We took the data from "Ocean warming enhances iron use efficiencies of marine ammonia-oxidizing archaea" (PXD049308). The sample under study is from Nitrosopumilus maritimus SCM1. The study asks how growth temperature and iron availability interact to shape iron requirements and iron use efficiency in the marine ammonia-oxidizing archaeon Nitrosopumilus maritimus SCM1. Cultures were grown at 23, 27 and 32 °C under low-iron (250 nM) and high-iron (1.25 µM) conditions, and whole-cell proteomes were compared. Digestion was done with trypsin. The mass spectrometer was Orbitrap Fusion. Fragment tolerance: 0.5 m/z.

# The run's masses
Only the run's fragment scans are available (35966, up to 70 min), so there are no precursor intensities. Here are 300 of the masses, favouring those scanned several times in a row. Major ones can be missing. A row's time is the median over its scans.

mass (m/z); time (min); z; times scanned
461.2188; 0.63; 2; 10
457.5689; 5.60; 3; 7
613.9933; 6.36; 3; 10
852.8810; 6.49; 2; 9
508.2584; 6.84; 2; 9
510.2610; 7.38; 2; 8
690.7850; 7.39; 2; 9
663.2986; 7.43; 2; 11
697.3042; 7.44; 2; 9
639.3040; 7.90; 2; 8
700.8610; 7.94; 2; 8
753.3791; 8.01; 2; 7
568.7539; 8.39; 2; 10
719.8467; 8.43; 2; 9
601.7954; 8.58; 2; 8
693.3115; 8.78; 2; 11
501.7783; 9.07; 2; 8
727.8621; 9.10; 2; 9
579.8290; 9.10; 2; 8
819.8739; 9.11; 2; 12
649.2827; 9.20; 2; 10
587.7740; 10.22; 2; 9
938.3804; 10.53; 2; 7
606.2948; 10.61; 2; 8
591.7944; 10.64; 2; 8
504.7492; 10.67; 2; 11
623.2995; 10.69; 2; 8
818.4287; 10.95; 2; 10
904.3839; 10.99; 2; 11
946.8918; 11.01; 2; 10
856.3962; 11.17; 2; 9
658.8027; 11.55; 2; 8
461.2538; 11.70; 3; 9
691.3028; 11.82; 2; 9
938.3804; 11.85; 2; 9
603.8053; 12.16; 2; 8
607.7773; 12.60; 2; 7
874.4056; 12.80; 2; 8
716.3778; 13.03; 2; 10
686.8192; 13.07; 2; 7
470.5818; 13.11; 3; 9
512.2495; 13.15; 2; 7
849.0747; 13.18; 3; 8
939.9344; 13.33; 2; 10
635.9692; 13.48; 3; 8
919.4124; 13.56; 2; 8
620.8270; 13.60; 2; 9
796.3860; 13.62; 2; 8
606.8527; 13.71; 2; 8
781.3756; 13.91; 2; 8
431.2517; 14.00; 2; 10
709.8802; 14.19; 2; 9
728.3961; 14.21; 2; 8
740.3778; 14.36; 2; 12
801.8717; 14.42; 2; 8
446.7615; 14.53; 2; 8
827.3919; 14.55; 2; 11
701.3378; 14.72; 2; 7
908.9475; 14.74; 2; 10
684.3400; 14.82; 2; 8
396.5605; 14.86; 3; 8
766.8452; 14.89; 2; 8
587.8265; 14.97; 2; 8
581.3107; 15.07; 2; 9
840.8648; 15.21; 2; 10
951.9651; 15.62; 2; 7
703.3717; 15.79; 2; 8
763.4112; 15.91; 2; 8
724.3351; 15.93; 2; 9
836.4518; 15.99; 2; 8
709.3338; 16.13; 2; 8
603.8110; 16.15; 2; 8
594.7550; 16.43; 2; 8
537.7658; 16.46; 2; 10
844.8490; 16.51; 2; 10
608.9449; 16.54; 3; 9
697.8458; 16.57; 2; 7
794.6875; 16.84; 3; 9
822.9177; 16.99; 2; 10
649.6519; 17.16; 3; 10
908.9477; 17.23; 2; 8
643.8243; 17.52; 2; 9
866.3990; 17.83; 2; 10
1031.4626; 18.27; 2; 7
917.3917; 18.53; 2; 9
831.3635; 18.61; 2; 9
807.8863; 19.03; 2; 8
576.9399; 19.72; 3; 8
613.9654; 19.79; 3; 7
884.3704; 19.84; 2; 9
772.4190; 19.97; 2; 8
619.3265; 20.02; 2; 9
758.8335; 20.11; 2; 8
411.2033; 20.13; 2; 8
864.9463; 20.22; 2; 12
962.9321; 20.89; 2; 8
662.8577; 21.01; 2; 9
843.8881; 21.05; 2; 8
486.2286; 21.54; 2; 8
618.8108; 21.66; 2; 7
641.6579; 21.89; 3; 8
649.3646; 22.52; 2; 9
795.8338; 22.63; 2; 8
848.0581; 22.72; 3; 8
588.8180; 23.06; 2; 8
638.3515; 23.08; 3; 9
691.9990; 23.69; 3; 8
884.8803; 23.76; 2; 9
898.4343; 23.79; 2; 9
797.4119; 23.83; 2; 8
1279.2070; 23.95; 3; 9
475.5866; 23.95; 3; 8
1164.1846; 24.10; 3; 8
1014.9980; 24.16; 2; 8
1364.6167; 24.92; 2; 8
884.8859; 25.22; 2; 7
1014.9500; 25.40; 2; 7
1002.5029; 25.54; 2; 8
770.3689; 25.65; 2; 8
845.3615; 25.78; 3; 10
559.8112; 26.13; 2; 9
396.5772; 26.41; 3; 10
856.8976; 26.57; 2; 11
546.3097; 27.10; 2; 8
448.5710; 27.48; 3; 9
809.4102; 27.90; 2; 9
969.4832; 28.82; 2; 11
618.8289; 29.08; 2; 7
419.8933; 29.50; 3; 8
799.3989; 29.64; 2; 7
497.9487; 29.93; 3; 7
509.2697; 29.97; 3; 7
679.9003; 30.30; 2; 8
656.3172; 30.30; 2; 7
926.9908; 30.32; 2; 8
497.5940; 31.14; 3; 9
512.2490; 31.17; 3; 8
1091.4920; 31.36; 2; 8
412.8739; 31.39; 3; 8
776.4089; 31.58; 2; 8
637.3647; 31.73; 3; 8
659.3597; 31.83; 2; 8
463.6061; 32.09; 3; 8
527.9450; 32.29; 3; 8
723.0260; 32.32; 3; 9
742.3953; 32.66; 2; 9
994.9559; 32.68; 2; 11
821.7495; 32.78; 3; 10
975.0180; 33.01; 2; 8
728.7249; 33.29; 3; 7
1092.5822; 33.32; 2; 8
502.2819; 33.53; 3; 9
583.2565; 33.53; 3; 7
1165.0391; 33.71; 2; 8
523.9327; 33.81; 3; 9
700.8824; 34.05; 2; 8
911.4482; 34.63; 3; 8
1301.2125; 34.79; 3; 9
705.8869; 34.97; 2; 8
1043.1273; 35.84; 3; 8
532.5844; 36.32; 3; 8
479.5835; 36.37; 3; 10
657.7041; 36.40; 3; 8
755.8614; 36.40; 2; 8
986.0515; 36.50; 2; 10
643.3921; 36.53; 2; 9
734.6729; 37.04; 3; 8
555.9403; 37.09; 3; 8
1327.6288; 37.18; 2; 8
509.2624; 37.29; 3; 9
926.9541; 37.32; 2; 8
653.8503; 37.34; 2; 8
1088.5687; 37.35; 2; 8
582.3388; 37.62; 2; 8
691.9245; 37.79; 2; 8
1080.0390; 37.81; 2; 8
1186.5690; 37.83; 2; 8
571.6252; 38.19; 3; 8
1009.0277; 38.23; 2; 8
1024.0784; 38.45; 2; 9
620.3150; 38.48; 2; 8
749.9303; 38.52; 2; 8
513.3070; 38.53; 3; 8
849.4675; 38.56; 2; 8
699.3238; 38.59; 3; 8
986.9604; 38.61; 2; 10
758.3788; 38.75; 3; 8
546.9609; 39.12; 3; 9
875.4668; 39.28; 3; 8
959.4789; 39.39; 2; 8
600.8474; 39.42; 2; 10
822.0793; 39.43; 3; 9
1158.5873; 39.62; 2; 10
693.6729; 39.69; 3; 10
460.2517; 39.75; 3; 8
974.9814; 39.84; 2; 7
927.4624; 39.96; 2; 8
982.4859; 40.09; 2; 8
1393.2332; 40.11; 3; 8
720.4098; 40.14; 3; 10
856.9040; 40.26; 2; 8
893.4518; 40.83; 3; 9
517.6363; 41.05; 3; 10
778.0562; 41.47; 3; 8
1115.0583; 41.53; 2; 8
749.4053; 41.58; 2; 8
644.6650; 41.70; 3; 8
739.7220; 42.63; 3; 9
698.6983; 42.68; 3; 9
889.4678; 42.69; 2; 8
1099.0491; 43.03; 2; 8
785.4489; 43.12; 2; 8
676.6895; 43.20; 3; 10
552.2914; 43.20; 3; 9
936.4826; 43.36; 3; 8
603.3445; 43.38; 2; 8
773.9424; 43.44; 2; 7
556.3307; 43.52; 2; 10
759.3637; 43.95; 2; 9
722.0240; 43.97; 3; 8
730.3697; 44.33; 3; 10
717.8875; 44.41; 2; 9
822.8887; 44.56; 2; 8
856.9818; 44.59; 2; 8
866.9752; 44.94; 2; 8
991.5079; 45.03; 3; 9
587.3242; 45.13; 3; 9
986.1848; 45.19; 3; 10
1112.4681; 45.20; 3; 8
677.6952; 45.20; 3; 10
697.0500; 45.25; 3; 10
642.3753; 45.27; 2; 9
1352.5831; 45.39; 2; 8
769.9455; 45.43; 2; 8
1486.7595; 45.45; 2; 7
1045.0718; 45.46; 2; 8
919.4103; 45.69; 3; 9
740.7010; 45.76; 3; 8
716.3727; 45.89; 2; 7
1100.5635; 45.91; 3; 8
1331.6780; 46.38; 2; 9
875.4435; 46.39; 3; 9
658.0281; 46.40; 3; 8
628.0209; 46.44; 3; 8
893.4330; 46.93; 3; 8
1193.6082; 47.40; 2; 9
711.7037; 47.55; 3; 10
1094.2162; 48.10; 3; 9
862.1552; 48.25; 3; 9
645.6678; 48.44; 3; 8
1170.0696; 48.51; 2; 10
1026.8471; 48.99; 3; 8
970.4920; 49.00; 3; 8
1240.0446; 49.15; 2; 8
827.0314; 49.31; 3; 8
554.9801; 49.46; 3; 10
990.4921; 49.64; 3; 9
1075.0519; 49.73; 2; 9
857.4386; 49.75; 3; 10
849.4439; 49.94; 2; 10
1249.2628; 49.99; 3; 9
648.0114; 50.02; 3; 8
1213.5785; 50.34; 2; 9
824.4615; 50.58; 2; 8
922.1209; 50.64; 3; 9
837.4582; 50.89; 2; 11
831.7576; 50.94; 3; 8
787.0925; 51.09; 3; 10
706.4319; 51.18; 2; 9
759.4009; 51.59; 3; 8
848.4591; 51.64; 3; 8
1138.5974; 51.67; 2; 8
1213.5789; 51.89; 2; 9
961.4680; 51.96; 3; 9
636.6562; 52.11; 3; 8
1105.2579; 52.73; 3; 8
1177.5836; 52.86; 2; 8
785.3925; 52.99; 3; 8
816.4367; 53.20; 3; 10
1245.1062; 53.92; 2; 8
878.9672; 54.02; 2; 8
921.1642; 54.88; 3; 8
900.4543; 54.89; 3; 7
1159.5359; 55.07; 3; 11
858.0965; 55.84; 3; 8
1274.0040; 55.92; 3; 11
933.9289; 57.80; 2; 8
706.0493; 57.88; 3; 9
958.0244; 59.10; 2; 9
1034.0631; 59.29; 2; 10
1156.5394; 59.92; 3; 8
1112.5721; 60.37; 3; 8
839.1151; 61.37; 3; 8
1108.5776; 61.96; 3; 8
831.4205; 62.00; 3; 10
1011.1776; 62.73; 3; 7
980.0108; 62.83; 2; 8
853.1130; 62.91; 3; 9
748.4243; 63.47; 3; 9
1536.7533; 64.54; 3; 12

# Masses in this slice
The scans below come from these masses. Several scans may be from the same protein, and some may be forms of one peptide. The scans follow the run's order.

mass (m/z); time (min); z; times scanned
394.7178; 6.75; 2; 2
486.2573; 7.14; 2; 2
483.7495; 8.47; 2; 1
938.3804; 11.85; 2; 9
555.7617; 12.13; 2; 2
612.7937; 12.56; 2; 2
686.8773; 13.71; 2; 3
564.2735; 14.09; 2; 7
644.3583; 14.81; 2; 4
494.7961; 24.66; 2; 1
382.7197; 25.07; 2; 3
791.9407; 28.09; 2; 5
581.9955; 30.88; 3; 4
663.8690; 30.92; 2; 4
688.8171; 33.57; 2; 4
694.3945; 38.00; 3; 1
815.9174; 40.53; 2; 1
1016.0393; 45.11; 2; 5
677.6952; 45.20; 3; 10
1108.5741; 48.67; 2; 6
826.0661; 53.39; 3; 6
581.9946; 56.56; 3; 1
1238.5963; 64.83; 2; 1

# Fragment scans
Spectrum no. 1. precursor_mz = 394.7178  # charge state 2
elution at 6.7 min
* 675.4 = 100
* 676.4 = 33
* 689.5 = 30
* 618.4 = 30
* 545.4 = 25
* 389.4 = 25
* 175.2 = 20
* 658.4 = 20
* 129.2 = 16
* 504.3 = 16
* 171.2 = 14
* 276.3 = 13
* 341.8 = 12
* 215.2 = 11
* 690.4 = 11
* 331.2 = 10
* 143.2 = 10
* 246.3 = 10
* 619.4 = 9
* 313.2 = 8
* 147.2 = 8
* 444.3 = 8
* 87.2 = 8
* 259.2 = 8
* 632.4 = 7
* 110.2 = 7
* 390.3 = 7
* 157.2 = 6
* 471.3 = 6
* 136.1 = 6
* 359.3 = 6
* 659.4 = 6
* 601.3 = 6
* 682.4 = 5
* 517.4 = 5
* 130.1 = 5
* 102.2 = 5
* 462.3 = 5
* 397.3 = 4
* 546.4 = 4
What it could be:
* LGNDLTR	confident
Peak identities: a(2) at 143.2, y(1)-H2O at 157.2, b(2) at 171.2, y(1) at 175.2, y(2)-NH3 at 259.2, y(2) at 276.3, y(3) at 389.4, y(3) 13C at 390.3, y(4) at 504.3, y(5)-NH3 at 601.3, y(5) at 618.4, y(5) 13C at 619.4, y(6)-NH3 at 658.4, y(6)-NH3 13C at 659.4, y(6) at 675.4, y(6) 13C at 676.4

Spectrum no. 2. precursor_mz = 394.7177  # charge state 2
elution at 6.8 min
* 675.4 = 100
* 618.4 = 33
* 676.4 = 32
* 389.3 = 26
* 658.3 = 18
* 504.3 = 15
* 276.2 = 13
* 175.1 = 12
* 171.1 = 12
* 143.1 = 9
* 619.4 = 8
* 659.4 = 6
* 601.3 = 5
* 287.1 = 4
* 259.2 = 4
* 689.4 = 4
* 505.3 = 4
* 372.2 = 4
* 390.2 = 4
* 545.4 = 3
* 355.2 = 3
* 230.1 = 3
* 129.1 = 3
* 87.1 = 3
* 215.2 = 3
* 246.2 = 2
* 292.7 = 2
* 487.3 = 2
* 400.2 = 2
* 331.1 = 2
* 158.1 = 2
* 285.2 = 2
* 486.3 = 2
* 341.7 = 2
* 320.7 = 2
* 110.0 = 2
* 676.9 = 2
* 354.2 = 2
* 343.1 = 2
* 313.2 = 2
Same precursor as scan 1 and at about the same time. The peaks in common include scan 1's b(2), y(1), y(2), y(3), y(4), y(5) and y(6).
What it could be:
* LGNDLTR	confident
Peak identities: a(2) at 143.1, b(2) at 171.1, y(1) at 175.1, y(2)-NH3 at 259.2, y(2) at 276.2, b(3) at 285.2, y(3) at 389.3, y(3) 13C at 390.2, b(4) at 400.2, y(4)-NH3 at 487.3, y(4) at 504.3, y(4) 13C at 505.3, y(5)-NH3 at 601.3, y(5) at 618.4, y(5) 13C at 619.4, y(6)-NH3 at 658.3, y(6)-NH3 13C at 659.4, y(6) at 675.4, y(6) 13C at 676.4

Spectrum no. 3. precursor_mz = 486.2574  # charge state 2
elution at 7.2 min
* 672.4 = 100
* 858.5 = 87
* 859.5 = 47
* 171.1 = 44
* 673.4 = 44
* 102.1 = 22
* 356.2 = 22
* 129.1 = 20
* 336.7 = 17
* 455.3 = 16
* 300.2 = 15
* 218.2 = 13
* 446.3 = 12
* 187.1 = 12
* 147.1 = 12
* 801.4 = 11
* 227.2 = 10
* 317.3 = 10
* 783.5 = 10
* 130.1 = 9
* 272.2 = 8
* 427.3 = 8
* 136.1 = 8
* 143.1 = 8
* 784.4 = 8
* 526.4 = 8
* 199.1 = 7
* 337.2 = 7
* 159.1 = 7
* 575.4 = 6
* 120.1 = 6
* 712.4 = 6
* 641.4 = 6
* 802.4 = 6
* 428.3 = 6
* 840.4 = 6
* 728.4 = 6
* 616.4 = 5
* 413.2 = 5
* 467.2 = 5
What it could be:
* IGEPEEVAK	confident
Peak identities: y(1)-H2O at 129.1, a(2) at 143.1, y(1) at 147.1, b(2) at 171.1, y(2) at 218.2, a(3) at 272.2, b(3) at 300.2, y(3) at 317.3, y(6)++ at 336.7, y(4) at 446.3, b(5) at 526.4, y(5) at 575.4, y(6) at 672.4, y(6) 13C at 673.4, y(7)-H2O at 783.5, y(7) at 801.4, y(7) 13C at 802.4, y(8)-H2O at 840.4, y(8) at 858.5, y(8) 13C at 859.5

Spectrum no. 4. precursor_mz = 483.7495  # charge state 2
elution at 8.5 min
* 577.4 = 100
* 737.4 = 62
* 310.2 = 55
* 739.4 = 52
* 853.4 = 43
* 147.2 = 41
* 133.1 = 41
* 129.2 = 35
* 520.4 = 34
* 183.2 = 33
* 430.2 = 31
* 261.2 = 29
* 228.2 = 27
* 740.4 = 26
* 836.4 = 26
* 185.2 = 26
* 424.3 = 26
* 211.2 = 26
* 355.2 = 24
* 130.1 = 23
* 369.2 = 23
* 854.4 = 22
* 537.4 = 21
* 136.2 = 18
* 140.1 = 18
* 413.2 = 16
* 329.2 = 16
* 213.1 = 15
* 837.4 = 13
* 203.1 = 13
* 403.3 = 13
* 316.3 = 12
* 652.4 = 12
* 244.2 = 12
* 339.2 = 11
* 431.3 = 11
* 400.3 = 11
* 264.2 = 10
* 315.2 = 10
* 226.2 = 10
What it could be:
* LNSDLYNK	confident
Peak identities: y(1)-H2O at 129.2, imm Y at 136.2, y(1) at 147.2, b(2)-NH3 at 211.2, b(2) at 228.2, y(2)-NH3 at 244.2, y(2) at 261.2, b(3) at 315.2, b(4)-NH3 at 413.2, y(3) at 424.3, b(4) at 430.2, b(4) 13C at 431.3, y(4) at 537.4, y(5) at 652.4, y(6) at 739.4, y(6) 13C at 740.4, y(7)-NH3 at 836.4, y(7)-NH3 13C at 837.4, y(7) at 853.4, y(7) 13C at 854.4

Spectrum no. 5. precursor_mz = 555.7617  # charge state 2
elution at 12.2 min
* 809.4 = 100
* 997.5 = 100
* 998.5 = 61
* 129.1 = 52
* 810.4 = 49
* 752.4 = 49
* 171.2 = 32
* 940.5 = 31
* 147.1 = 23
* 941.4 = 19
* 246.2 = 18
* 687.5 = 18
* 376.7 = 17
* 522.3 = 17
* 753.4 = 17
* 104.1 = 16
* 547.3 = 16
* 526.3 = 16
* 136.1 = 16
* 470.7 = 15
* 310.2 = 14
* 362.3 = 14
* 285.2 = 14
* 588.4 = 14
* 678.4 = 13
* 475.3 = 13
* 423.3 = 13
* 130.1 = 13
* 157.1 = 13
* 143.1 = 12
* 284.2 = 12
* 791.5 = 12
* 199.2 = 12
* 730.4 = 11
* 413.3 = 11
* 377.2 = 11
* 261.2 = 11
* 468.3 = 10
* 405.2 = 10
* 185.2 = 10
What it could be:
* IGMGPESYEK	confident
Peak identities: imm M at 104.1, y(1)-H2O at 129.1, imm Y at 136.1, a(2) at 143.1, y(1) at 147.1, b(2) at 171.2, b(3)-H2O at 284.2, b(3)-NH3 at 285.2, y(6)++ at 376.7, y(7)++ at 405.2, y(8)++ at 470.7, y(4) at 526.3, y(6) at 752.4, y(6) 13C at 753.4, y(7) at 809.4, y(7) 13C at 810.4, y(8) at 940.5, y(8) 13C at 941.4, y(9) at 997.5, y(9) 13C at 998.5

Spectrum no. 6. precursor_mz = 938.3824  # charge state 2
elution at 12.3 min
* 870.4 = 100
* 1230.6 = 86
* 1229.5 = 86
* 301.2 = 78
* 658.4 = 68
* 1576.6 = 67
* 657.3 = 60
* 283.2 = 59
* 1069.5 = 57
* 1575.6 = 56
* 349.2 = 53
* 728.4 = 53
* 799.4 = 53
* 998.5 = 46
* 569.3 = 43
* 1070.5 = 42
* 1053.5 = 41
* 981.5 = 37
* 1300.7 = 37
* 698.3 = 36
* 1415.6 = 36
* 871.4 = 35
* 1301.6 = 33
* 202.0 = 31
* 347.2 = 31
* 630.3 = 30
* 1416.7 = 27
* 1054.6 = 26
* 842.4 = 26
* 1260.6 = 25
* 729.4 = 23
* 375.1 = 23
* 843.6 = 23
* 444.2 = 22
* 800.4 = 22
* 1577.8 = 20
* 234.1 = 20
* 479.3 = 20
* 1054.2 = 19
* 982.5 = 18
What it could be:
* NSVC[Carbamidomethyl]DAC[Carbamidomethyl]AQATEGYDSK	confident
Peak identities: b(2) at 202.0, y(2) at 234.1, b(3)-H2O at 283.2, b(3) at 301.2, y(3) at 349.2, b(4)-NH3 at 444.2, y(5) at 569.3, y(6) at 698.3, y(7) at 799.4, y(7) 13C at 800.4, y(8) at 870.4, y(8) 13C at 871.4, y(9) at 998.5, y(10) at 1069.5, y(10) 13C at 1070.5, y(11) at 1229.5, y(12) at 1300.7, y(12) 13C at 1301.6, y(13) at 1415.6, y(13) 13C at 1416.7, y(14) at 1575.6, y(14) 13C at 1576.6

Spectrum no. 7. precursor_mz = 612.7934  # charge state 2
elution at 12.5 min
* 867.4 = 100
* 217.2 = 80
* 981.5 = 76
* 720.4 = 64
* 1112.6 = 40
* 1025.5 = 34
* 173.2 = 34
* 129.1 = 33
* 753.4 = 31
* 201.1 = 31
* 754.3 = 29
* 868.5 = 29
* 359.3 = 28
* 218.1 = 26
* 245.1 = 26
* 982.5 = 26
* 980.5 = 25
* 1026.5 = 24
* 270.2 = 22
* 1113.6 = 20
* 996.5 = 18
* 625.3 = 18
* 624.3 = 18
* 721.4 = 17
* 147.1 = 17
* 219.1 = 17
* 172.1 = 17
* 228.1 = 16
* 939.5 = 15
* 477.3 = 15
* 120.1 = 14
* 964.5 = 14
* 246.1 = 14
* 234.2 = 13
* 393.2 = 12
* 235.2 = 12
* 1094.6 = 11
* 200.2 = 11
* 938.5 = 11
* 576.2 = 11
What it could be:
* MINLESSSSEK	confident
Peak identities: y(1)-H2O at 129.1, y(1) at 147.1, a(2) at 217.2, b(2) at 245.1, b(3) at 359.3, y(6) at 624.3, y(7) at 753.4, y(9) at 980.5

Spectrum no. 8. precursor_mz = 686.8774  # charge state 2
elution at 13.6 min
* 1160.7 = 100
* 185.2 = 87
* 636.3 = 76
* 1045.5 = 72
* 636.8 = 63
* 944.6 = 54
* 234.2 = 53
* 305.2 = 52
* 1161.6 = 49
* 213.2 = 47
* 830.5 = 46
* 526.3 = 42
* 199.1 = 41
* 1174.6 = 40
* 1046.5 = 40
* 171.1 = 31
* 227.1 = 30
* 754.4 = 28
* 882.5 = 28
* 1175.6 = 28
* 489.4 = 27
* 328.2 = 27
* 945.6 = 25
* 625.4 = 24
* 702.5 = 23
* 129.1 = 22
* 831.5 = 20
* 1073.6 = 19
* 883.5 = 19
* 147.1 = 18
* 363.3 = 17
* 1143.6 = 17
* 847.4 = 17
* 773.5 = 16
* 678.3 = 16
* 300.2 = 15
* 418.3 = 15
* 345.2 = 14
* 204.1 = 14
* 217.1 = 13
What it could be:
* VLSENGANVAITGK	confident
Peak identities: y(1)-H2O at 129.1, y(1) at 147.1, a(2) at 185.2, y(2) at 204.1, b(2) at 213.2, b(3) at 300.2, y(3) at 305.2, y(4) at 418.3, y(5) at 489.4, b(5)-NH3 at 526.3, y(7) at 702.5, y(8) at 773.5, y(9) at 830.5, y(9) 13C at 831.5, y(10) at 944.6, y(10) 13C at 945.6, y(11) at 1073.6, y(12)-NH3 at 1143.6, y(12) at 1160.7, y(12) 13C at 1161.6

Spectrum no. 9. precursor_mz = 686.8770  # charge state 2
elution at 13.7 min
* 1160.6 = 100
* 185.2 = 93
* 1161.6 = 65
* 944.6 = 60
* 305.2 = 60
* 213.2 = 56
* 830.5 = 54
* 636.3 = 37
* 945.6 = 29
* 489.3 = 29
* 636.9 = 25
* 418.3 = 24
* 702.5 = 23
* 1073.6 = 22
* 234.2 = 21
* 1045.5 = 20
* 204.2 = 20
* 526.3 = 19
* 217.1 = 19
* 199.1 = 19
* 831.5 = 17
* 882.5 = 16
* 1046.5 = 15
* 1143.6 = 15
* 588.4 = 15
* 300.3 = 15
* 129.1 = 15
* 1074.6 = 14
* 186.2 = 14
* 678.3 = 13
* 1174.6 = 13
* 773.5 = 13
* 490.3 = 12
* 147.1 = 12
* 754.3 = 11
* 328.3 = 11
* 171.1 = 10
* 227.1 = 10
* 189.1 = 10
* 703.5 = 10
The same precursor as scan 8 and at about the same time. Recurring here: scan 8's y(4), y(5), y(7), y(8), y(9), y(10), y(11) and y(12).
What it could be:
* VLSENGANVAITGK	confident
Peak identities: y(1)-H2O at 129.1, y(1) at 147.1, a(2) at 185.2, y(2) at 204.2, b(2) at 213.2, b(3) at 300.3, y(3) at 305.2, y(4) at 418.3, y(5) at 489.3, y(5) 13C at 490.3, b(5)-NH3 at 526.3, y(6) at 588.4, y(7) at 702.5, y(7) 13C at 703.5, y(8) at 773.5, y(9) at 830.5, y(9) 13C at 831.5, y(10) at 944.6, y(10) 13C at 945.6, y(11) at 1073.6, y(11) 13C at 1074.6, y(12)-NH3 at 1143.6, y(12) at 1160.6, y(12) 13C at 1161.6

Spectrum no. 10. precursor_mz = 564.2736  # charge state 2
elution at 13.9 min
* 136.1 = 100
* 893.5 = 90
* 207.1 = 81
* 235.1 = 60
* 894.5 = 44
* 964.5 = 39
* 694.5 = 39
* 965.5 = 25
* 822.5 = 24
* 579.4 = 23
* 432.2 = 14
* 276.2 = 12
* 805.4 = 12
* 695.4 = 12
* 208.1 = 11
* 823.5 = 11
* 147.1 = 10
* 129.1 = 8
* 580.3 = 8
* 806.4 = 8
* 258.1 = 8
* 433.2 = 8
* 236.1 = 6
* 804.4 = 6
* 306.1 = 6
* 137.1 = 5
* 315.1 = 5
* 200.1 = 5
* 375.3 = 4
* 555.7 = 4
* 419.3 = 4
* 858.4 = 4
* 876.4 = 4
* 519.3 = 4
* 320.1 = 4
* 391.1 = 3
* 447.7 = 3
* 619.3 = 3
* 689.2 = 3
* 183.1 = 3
What it could be:
* YAAQDFGVEK	confident
Peak identities: y(1)-H2O at 129.1, y(1) at 147.1, a(2) at 207.1, b(2) at 235.1, y(2)-H2O at 258.1, y(2) at 276.2, b(3) at 306.1, y(3) at 375.3, y(4) at 432.2, y(5) at 579.4, y(5) 13C at 580.3, y(6) at 694.5, y(6) 13C at 695.4, y(7)-H2O at 804.4, y(7)-NH3 at 805.4, y(7)-NH3 13C at 806.4, y(7) at 822.5, y(7) 13C at 823.5, y(8)-NH3 at 876.4, y(8) at 893.5, y(8) 13C at 894.5, y(9) at 964.5, y(9) 13C at 965.5

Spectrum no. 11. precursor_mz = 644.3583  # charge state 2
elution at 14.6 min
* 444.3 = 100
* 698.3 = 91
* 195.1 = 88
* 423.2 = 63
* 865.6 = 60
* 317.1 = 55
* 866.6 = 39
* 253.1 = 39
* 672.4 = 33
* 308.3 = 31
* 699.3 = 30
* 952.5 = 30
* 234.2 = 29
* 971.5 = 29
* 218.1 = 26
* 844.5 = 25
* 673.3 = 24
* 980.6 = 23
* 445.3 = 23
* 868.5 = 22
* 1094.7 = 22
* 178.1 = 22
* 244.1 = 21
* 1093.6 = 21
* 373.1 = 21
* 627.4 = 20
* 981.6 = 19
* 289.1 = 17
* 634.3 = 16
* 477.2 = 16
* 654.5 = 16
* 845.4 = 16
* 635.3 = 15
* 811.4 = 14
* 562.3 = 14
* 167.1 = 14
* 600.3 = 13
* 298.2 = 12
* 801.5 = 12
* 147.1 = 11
What it could be:
* GHLDPNPIPISK	confident
Peak identities: y(1) at 147.1, a(2) at 167.1, b(2)-NH3 at 178.1, b(2) at 195.1, y(2) at 234.2, b(3) at 308.3, b(4) at 423.2, y(4) at 444.3, y(4) 13C at 445.3, b(6) at 634.3, y(6) at 654.5, b(8) at 844.5, b(8) 13C at 845.4, y(8) at 865.6, y(8) 13C at 866.6, y(9) at 980.6, y(10) at 1093.6

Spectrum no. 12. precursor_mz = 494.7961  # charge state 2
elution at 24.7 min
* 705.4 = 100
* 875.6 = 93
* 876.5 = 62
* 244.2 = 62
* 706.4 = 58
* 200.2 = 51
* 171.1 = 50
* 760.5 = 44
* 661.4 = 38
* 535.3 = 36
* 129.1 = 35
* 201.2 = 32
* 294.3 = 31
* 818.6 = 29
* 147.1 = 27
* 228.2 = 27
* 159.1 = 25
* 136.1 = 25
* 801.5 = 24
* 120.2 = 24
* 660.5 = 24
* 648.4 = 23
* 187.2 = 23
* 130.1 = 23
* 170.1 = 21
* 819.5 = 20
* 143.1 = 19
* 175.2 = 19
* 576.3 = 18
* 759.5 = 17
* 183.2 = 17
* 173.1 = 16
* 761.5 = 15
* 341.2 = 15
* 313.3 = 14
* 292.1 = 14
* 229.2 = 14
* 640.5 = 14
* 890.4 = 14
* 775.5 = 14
What it could be:
* IGLGLYQPK	confident
Peak identities: y(1)-H2O at 129.1, imm Y at 136.1, a(2) at 143.1, y(1) at 147.1, b(2) at 171.1, y(2) at 244.2, b(4) at 341.2, y(4) at 535.3, y(5) at 648.4, y(6) at 705.4, y(6) 13C at 706.4, y(7)-NH3 at 801.5, y(7) at 818.6, y(7) 13C at 819.5, y(8) at 875.6, y(8) 13C at 876.5

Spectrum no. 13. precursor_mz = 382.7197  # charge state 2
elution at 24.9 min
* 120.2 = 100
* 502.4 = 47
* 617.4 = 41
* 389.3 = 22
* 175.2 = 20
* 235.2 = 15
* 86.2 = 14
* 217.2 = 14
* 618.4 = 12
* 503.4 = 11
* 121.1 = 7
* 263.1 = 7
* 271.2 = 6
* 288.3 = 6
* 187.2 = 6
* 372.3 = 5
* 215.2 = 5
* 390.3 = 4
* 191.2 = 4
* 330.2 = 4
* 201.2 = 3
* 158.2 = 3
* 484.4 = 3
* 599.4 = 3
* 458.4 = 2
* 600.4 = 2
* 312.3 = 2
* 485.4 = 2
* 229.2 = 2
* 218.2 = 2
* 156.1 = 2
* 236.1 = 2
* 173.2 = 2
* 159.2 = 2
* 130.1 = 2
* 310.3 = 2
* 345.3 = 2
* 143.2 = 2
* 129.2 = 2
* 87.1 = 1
What it could be:
* GIGFATAK	unlikely
Peak identities: imm L/I at 86.2, imm F at 120.2, y(2)-NH3 at 201.2, y(4)-H2O at 372.3

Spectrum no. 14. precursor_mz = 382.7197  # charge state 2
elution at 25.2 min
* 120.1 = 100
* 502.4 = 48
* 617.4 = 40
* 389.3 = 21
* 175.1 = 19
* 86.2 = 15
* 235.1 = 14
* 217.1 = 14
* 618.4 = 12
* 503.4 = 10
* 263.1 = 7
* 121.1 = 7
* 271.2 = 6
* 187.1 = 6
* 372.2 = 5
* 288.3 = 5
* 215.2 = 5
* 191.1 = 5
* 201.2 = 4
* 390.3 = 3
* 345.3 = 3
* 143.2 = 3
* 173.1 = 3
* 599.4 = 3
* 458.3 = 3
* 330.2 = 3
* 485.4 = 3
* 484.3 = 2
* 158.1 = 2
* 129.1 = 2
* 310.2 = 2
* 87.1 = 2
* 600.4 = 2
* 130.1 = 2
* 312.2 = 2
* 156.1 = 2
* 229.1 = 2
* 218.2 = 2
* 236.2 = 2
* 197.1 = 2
What it could be:
* GIGFATAK	unlikely
Peak identities: imm L/I at 86.2, imm F at 120.1, y(1)-H2O at 129.1, a(2) at 143.2, y(2)-NH3 at 201.2, y(4)-H2O at 372.2

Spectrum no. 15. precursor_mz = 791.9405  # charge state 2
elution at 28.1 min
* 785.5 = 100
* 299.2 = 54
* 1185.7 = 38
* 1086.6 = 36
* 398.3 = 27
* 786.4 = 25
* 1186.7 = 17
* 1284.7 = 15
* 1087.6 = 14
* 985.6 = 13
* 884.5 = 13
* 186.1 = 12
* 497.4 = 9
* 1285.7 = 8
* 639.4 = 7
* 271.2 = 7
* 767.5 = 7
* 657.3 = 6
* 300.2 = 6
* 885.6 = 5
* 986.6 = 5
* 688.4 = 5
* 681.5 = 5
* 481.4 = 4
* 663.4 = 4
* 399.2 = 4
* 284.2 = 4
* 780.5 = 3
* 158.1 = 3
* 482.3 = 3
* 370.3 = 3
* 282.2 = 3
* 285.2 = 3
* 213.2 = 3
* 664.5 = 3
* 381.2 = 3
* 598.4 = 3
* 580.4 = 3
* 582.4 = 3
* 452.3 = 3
What it could be:
* NALVVTTVPPELSDK	confident
Peak identities: a(2) at 158.1, b(2) at 186.1, a(3) at 271.2, b(3)-NH3 at 282.2, b(3) at 299.2, a(4) at 370.3, b(4)-NH3 at 381.2, b(4) at 398.3, b(4) 13C at 399.2, b(5) at 497.4, b(6)-H2O at 580.4, b(6) at 598.4, b(7)-H2O at 681.5, y(6) at 688.4, y(7)-H2O at 767.5, b(8)-H2O at 780.5, y(7) at 785.5, y(7) 13C at 786.4, y(8) at 884.5, y(8) 13C at 885.6, y(9) at 985.6, y(9) 13C at 986.6, y(10) at 1086.6, y(10) 13C at 1087.6, y(11) at 1185.7, y(11) 13C at 1186.7, y(12) at 1284.7, y(12) 13C at 1285.7

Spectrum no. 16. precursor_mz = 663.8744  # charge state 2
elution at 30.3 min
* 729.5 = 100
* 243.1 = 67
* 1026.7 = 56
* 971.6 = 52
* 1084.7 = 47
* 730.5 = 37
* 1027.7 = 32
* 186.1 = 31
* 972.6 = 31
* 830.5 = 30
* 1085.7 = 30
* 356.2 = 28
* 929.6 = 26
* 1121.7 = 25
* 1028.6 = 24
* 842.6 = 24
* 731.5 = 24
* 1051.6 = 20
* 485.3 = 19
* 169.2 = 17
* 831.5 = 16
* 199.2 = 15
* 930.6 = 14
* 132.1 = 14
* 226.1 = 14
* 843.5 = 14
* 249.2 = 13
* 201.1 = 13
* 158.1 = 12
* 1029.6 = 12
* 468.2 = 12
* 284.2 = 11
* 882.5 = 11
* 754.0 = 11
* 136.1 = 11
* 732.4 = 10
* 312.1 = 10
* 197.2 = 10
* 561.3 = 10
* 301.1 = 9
What it could be:
* NQIEIPSIVTGR	probable
Peak identities: y(1)-NH3 at 158.1, b(2)-NH3 at 226.1, b(2) at 243.1, b(3) at 356.2, b(4)-NH3 at 468.2, b(4) at 485.3, y(7) at 729.5, y(7) 13C at 730.5, y(8) at 842.6, y(8) 13C at 843.5, y(9) at 971.6, y(9) 13C at 972.6, y(10) at 1084.7, y(10) 13C at 1085.7

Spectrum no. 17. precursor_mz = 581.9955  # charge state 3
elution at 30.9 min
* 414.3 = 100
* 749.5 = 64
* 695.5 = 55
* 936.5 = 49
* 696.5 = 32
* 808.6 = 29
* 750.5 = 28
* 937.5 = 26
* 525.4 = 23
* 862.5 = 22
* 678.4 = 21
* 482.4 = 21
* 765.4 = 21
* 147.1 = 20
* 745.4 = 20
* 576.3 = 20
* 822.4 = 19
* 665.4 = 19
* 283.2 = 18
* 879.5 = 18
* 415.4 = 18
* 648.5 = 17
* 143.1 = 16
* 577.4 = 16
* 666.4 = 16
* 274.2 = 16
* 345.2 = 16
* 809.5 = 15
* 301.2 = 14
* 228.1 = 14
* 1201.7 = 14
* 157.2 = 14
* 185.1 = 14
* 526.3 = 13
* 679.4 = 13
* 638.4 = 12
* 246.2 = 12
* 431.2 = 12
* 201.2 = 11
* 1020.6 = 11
What it could be:
* KPSVLIGLGGGSSMDVVK	confident
Peak identities: y(1) at 147.1, b(3)++ at 157.2, y(2)-H2O at 228.1, y(2) at 246.2, y(3) at 345.2, b(5) or y(11)++ at 525.4, prec-H2O+++ at 576.3, b(6) at 638.4, y(6) at 678.4, b(7) at 695.5, b(7) 13C at 696.5, b(16)++ at 749.5, y(7) at 765.4, b(8) or y(17)++ at 808.6, y(8) at 822.4, y(9) at 879.5, y(10) at 936.5, y(10) 13C at 937.5, y(13)-H2O at 1201.7

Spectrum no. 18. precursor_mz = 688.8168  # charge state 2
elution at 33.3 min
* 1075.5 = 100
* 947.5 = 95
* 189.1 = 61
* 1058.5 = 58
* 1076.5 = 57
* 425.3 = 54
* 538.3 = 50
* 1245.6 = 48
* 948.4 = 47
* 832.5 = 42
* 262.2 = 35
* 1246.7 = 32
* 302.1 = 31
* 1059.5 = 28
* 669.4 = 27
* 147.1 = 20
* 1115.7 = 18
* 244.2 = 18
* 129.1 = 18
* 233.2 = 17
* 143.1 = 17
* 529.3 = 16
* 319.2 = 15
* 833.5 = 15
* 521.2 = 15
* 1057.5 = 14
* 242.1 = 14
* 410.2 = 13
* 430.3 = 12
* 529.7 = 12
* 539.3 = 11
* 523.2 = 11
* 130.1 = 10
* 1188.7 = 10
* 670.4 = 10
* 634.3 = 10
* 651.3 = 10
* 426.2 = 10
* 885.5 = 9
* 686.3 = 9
What it could be:
* MGIQDYMLYDK	confident
Peak identities: y(1)-H2O at 129.1, y(1) at 147.1, b(2) at 189.1, y(2)-H2O at 244.2, y(2) at 262.2, b(3) at 302.1, y(3) at 425.3, y(3) 13C at 426.2, b(4) at 430.3, y(8)-H2O++ at 529.3, y(4) at 538.3, y(4) 13C at 539.3, y(5)-H2O at 651.3, y(5) at 669.4, y(5) 13C at 670.4, y(6) at 832.5, y(6) 13C at 833.5, y(7) at 947.5, y(7) 13C at 948.4, y(8)-H2O at 1057.5, y(8)-NH3 at 1058.5, y(8)-NH3 13C at 1059.5, y(8) at 1075.5, y(8) 13C at 1076.5, b(9) at 1115.7, y(9) at 1188.7, y(10) at 1245.6, y(10) 13C at 1246.7

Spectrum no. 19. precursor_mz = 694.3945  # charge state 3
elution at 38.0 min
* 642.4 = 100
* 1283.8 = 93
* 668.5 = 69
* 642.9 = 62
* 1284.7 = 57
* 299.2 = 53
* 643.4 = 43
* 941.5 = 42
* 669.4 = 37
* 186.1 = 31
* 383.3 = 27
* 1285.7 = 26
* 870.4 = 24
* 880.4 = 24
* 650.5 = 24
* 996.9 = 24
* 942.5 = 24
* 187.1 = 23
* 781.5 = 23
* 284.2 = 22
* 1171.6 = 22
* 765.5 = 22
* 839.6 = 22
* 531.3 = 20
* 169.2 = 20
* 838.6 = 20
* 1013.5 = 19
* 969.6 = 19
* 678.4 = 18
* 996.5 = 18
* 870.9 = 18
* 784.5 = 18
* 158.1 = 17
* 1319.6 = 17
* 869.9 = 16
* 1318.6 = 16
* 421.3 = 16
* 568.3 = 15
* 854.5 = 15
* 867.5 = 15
Relative to scan 15, this peptide measures about 498.30 Da heavier. The peaks in common include that scan's b(2) and b(3). Shifted by that mass: scan 15's y(7) to 1283.8 (y(11) here).
What it could be:
* NALVVTTVPPELSDKWLAK	possible
Peak identities: a(2) at 158.1, b(2)-NH3 at 169.2, b(2) at 186.1, b(3) at 299.2, y(11)++ at 642.4, b(8)-NH3 at 781.5, y(11) at 1283.8, y(11) 13C at 1284.7

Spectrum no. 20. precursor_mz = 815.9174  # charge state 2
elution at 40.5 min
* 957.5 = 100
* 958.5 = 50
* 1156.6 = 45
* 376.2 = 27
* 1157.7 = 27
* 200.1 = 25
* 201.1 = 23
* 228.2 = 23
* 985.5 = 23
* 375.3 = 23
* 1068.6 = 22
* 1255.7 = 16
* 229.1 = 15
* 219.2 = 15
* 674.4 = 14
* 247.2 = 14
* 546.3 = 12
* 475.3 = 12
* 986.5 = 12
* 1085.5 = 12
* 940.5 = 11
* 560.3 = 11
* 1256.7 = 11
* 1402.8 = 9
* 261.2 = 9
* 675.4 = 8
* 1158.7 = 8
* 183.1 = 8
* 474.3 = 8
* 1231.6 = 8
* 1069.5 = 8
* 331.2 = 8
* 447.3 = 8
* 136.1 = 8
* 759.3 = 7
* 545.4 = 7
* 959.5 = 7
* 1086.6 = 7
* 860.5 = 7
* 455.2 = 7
What it could be:
* EVLDAPKEMTEGRR	possible
Peak identities: y(2) at 331.2, y(7)-H2O at 860.5, a(9) at 985.5, y(9)-H2O at 1085.5, y(10)-H2O at 1156.6, y(10)-H2O 13C at 1157.7, y(12) at 1402.8

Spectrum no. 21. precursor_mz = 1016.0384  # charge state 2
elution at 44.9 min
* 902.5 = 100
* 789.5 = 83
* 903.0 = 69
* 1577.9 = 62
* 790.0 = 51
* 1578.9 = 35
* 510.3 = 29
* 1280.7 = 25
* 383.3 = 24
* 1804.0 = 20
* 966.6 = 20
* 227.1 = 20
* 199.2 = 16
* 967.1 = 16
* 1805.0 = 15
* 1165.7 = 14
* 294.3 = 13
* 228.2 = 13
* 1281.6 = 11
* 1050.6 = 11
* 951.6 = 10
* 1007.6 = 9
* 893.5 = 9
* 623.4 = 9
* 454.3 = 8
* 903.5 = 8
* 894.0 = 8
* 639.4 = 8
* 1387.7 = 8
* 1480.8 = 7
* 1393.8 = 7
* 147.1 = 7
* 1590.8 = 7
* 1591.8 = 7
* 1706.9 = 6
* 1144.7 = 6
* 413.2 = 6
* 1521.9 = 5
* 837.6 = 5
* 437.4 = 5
What it could be:
* VKPEPSIDDVNTLISEFK	confident
Peak identities: y(1) at 147.1, b(2) at 228.2, y(2) at 294.3, b(4)-NH3 at 437.4, b(4) at 454.3, y(4) at 510.3, y(5) at 623.4, b(12)-H2O++ at 639.4, y(14)++ at 789.5, y(7) at 837.6, y(16)-H2O++ at 893.5, y(16)++ at 902.5, y(8) at 951.6, y(17)++ at 966.6, y(9) at 1050.6, y(10) at 1165.7, y(11) at 1280.7, y(11) 13C at 1281.6, y(12) at 1393.8, y(13) at 1480.8, b(14) at 1521.9, y(14) at 1577.9, y(14) 13C at 1578.9, b(15)-H2O at 1590.8, b(15)-H2O 13C at 1591.8, y(15) at 1706.9, y(16) at 1804.0, y(16) 13C at 1805.0

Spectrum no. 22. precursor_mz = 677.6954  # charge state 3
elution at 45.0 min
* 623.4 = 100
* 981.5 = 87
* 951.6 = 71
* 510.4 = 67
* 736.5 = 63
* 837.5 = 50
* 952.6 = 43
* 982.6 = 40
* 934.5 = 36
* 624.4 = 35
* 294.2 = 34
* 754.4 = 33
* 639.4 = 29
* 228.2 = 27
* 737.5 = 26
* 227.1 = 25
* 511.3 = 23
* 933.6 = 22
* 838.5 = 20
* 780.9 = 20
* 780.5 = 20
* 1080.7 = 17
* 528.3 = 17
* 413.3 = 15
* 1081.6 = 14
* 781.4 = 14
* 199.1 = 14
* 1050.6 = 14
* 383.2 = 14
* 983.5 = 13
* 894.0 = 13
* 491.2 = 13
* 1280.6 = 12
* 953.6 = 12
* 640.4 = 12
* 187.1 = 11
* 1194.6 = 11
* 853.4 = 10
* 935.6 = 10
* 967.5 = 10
The same neutral mass as scan 21, at another charge and at about the same time. Recurring here: scan 21's b(2), y(2), y(4), y(5), y(7), y(8), y(9) and y(11).
What it could be:
* VKPEPSIDDVNTLISEFK	confident
Peak identities: b(2) at 228.2, y(2) at 294.2, b(9)++ at 491.2, y(4) at 510.4, y(4) 13C at 511.3, y(5) at 623.4, y(5) 13C at 624.4, y(6) at 736.5, y(6) 13C at 737.5, y(14)-H2O++ at 780.5, y(7) at 837.5, y(7) 13C at 838.5, y(8)-H2O at 933.6, y(8) at 951.6, y(8) 13C at 952.6, b(9) at 981.5, b(9) 13C at 982.6, y(9) at 1050.6, b(10) at 1080.7, b(10) 13C at 1081.6, b(11) at 1194.6, y(11) at 1280.6

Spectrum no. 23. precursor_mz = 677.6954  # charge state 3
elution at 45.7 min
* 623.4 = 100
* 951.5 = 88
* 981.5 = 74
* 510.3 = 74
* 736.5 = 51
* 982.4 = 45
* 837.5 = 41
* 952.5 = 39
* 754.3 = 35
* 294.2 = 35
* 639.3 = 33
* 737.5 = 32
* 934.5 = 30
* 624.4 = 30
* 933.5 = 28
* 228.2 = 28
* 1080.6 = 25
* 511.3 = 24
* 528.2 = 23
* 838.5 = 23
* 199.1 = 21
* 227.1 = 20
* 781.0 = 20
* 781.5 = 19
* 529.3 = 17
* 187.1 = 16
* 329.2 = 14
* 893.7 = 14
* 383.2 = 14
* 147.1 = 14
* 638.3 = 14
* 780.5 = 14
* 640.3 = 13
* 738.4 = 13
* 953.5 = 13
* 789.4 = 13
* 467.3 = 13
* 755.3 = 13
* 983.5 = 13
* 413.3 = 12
The same precursor as scan 22. The peaks in common include that scan's b(9), b(10), y(2), y(4), y(5), y(6), y(7) and y(8).
What it could be:
* VKPEPSIDDVNTLISEFK	confident
Peak identities: y(1) at 147.1, b(2) at 228.2, y(2) at 294.2, y(4) at 510.3, y(4) 13C at 511.3, y(5) at 623.4, y(5) 13C at 624.4, b(6) at 638.3, y(6) at 736.5, y(14)-H2O++ at 780.5, y(14)++ at 789.4, y(7) at 837.5, y(16)-H2O++ at 893.7, y(8) at 951.5, y(8) 13C at 952.5, b(9) at 981.5, b(9) 13C at 982.4, b(10) at 1080.6

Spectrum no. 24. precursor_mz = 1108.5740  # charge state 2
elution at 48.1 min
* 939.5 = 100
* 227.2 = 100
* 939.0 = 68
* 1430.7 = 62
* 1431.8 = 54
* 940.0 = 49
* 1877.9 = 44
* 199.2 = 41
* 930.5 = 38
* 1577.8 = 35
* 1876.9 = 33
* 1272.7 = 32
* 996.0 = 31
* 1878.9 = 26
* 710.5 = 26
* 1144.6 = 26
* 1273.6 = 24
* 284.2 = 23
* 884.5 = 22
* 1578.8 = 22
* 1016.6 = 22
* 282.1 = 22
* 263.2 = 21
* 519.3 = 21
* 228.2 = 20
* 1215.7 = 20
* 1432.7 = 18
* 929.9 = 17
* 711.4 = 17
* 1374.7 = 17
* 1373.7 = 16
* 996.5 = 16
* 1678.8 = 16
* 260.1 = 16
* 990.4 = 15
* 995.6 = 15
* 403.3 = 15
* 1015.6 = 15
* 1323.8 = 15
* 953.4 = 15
What it could be:
* ILIPTTFGTGAEMTTYC[Carbamidomethyl]VLK	confident
Peak identities: a(2) at 199.2, b(2) at 227.2, y(2) at 260.1, y(4) at 519.3, y(7) at 884.5, y(17)-H2O++ at 929.9, y(17)++ at 939.0, y(18)++ at 995.6, y(8) at 1015.6, y(9) at 1144.6, y(10) at 1215.7, y(11) at 1272.7, y(11) 13C at 1273.6, y(12) at 1373.7, y(12) 13C at 1374.7, y(13) at 1430.7, y(13) 13C at 1431.8, y(14) at 1577.8, y(14) 13C at 1578.8, y(15) at 1678.8, y(17) at 1876.9, y(17) 13C at 1877.9

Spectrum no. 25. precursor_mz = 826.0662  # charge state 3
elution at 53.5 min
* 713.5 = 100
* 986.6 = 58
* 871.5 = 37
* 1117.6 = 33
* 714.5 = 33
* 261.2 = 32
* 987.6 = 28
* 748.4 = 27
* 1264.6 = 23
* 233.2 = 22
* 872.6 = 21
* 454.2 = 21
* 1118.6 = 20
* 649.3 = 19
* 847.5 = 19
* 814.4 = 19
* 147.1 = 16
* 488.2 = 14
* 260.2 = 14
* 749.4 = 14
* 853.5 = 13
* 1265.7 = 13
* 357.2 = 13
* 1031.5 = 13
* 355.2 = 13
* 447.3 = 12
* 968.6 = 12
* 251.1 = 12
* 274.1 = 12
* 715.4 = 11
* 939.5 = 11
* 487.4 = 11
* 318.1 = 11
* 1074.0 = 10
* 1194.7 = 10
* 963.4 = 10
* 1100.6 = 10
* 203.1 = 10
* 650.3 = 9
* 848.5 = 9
What it could be:
* FLADMAVVDSYFMDGTPEQVIK	confident
Peak identities: y(1) at 147.1, a(2) at 233.2, y(2) at 260.2, b(2) at 261.2, y(6)++ at 357.2, b(4) at 447.3, y(4) at 487.4, b(6) at 649.3, b(6) 13C at 650.3, y(6) at 713.5, b(7) at 748.4, b(7) 13C at 749.4, y(7) at 814.4, b(8) at 847.5, b(8) 13C at 848.5, y(8)-H2O at 853.5, y(8) at 871.5, y(8) 13C at 872.6, y(9)-H2O at 968.6, y(9) at 986.6, y(9) 13C at 987.6, b(10)-H2O at 1031.5, y(10) at 1117.6, y(10) 13C at 1118.6, y(11) at 1264.6, y(11) 13C at 1265.7

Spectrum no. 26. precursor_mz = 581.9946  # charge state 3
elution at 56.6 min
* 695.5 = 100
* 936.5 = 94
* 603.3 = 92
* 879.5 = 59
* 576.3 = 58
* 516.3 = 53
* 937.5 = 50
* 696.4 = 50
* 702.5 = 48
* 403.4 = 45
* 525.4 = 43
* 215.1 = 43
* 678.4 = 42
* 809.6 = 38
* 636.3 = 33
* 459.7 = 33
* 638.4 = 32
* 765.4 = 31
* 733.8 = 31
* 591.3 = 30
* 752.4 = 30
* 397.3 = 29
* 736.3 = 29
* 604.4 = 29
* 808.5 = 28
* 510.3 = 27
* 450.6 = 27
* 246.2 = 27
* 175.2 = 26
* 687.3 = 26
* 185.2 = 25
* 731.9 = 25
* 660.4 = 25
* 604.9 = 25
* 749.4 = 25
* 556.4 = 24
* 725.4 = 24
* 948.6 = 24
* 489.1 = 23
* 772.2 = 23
Same precursor as scan 17, but 26 min later. The peaks in common include that scan's b(6), b(7), y(2), y(6), y(7), y(9) and y(10).
What it could be:
* KPSVLIGLGGGSSMDVVK	confident
Peak identities: y(2) at 246.2, b(5) or y(11)++ at 525.4, prec-H2O+++ at 576.3, y(5) at 591.3, b(6) at 638.4, y(6)-H2O at 660.4, y(6) at 678.4, b(7) at 695.5, b(7) 13C at 696.4, y(7) at 765.4, y(17)++ or b(8) at 808.5, y(9) at 879.5, y(10) at 936.5, y(10) 13C at 937.5

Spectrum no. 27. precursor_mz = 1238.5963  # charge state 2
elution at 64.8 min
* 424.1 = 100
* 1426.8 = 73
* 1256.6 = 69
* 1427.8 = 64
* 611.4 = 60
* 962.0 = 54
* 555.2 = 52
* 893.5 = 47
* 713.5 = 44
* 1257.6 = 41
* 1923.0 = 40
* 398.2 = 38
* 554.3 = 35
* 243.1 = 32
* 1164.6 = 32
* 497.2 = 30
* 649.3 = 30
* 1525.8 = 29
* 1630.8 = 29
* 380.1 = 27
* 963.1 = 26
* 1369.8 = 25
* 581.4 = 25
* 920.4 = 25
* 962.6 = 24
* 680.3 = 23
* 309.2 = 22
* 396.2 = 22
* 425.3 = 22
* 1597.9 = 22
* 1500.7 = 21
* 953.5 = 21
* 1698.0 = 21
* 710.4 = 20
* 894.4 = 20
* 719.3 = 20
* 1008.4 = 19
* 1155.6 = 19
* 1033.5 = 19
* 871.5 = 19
The same neutral mass as scan 25, at another charge, but 11 min later. Shared peaks include that scan's b(6), y(6) and y(8).
What it could be:
* FLADMAVVDSYFMDGTPEQVIK	probable
Peak identities: b(6) at 649.3, y(6) at 713.5, y(8) at 871.5, b(9) at 962.6, y(12) at 1427.8

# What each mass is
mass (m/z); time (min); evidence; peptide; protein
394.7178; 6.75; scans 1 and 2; LGNDLTR; Iron-containing alcohol dehydrogenase (A9A4M8)
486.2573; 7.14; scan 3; IGEPEEVAK; Short-chain dehydrogenase/reductase SDR (A9A517)
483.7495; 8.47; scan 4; LNSDLYNK; GINS subunit domain-containing protein (A9A309)
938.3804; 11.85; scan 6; NSVC[Carbamidomethyl]DAC[Carbamidomethyl]AQATEGYDSK; Iron-containing alcohol dehydrogenase (A9A4M8)
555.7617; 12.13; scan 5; IGMGPESYEK; Sulfatase (A9A1T1)
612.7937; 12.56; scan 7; MINLESSSSEK; Sulfatase (A9A1T1)
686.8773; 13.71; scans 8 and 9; VLSENGANVAITGK; Short-chain dehydrogenase/reductase SDR (A9A517)
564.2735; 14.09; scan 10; YAAQDFGVEK; Iron-containing alcohol dehydrogenase (A9A4M8)
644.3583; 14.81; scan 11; GHLDPNPIPISK; Iron-containing alcohol dehydrogenase (A9A4M8)
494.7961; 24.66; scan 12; IGLGLYQPK; Glycosyl transferase family 2 (A9A162)
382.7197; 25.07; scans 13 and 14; GIGFATAK (only a guess); Short-chain dehydrogenase/reductase SDR (A9A517), if the peptide is right
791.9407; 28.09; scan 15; NALVVTTVPPELSDK; Iron-containing alcohol dehydrogenase (A9A4M8)
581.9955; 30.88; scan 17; KPSVLIGLGGGSSMDVVK; Iron-containing alcohol dehydrogenase (A9A4M8)
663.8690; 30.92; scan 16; NQIEIPSIVTGR; Glycosyl transferase family 2 (A9A162)
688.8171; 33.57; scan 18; MGIQDYMLYDK; Iron-containing alcohol dehydrogenase (A9A4M8)
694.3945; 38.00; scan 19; NALVVTTVPPELSDKWLAK (uncertain); Iron-containing alcohol dehydrogenase (A9A4M8), if the peptide is right
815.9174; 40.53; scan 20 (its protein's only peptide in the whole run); EVLDAPKEMTEGRR (only a guess); SprT-like domain-containing protein (A9A1E9), if the peptide is right (rests on one peptide)
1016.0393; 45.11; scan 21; VKPEPSIDDVNTLISEFK; Iron-containing alcohol dehydrogenase (A9A4M8)
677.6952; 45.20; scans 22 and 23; VKPEPSIDDVNTLISEFK; Iron-containing alcohol dehydrogenase (A9A4M8)
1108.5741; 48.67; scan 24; ILIPTTFGTGAEMTTYC[Carbamidomethyl]VLK; Iron-containing alcohol dehydrogenase (A9A4M8)
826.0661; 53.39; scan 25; FLADMAVVDSYFMDGTPEQVIK; Iron-containing alcohol dehydrogenase (A9A4M8)
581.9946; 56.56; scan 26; KPSVLIGLGGGSSMDVVK; Iron-containing alcohol dehydrogenase (A9A4M8)
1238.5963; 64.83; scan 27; FLADMAVVDSYFMDGTPEQVIK; Iron-containing alcohol dehydrogenase (A9A4M8)

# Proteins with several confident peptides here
- Scans 1, 2, 6, 10, 11, 15, 17, 18, 21, 22, 23, 24, 25, 26 and 27: 10 peptides of Iron-containing alcohol dehydrogenase (Nmar_1110, A9A4M8). These scans cover residues 25-39, 44-72, 75-122, 135-180 and 288-299 of its 314 residues. Scan 19 may belong here too.
- Scans 3, 8 and 9: 2 peptides of Short-chain dehydrogenase/reductase SDR (Nmar_0026, A9A517). These scans cover residues 46-59 and 234-242 of its 269 residues. Scans 13 and 14 may belong here too.
- Scans 5 and 7: 2 peptides of Sulfatase (Nmar_0154, A9A1T1). These scans cover residues 66-75 and 219-229 of its 454 residues.
- Scans 12 and 16: 2 peptides of Glycosyl transferase family 2 (Nmar_0123, A9A162). These scans cover residues 111-119 and 314-325 of its 346 residues.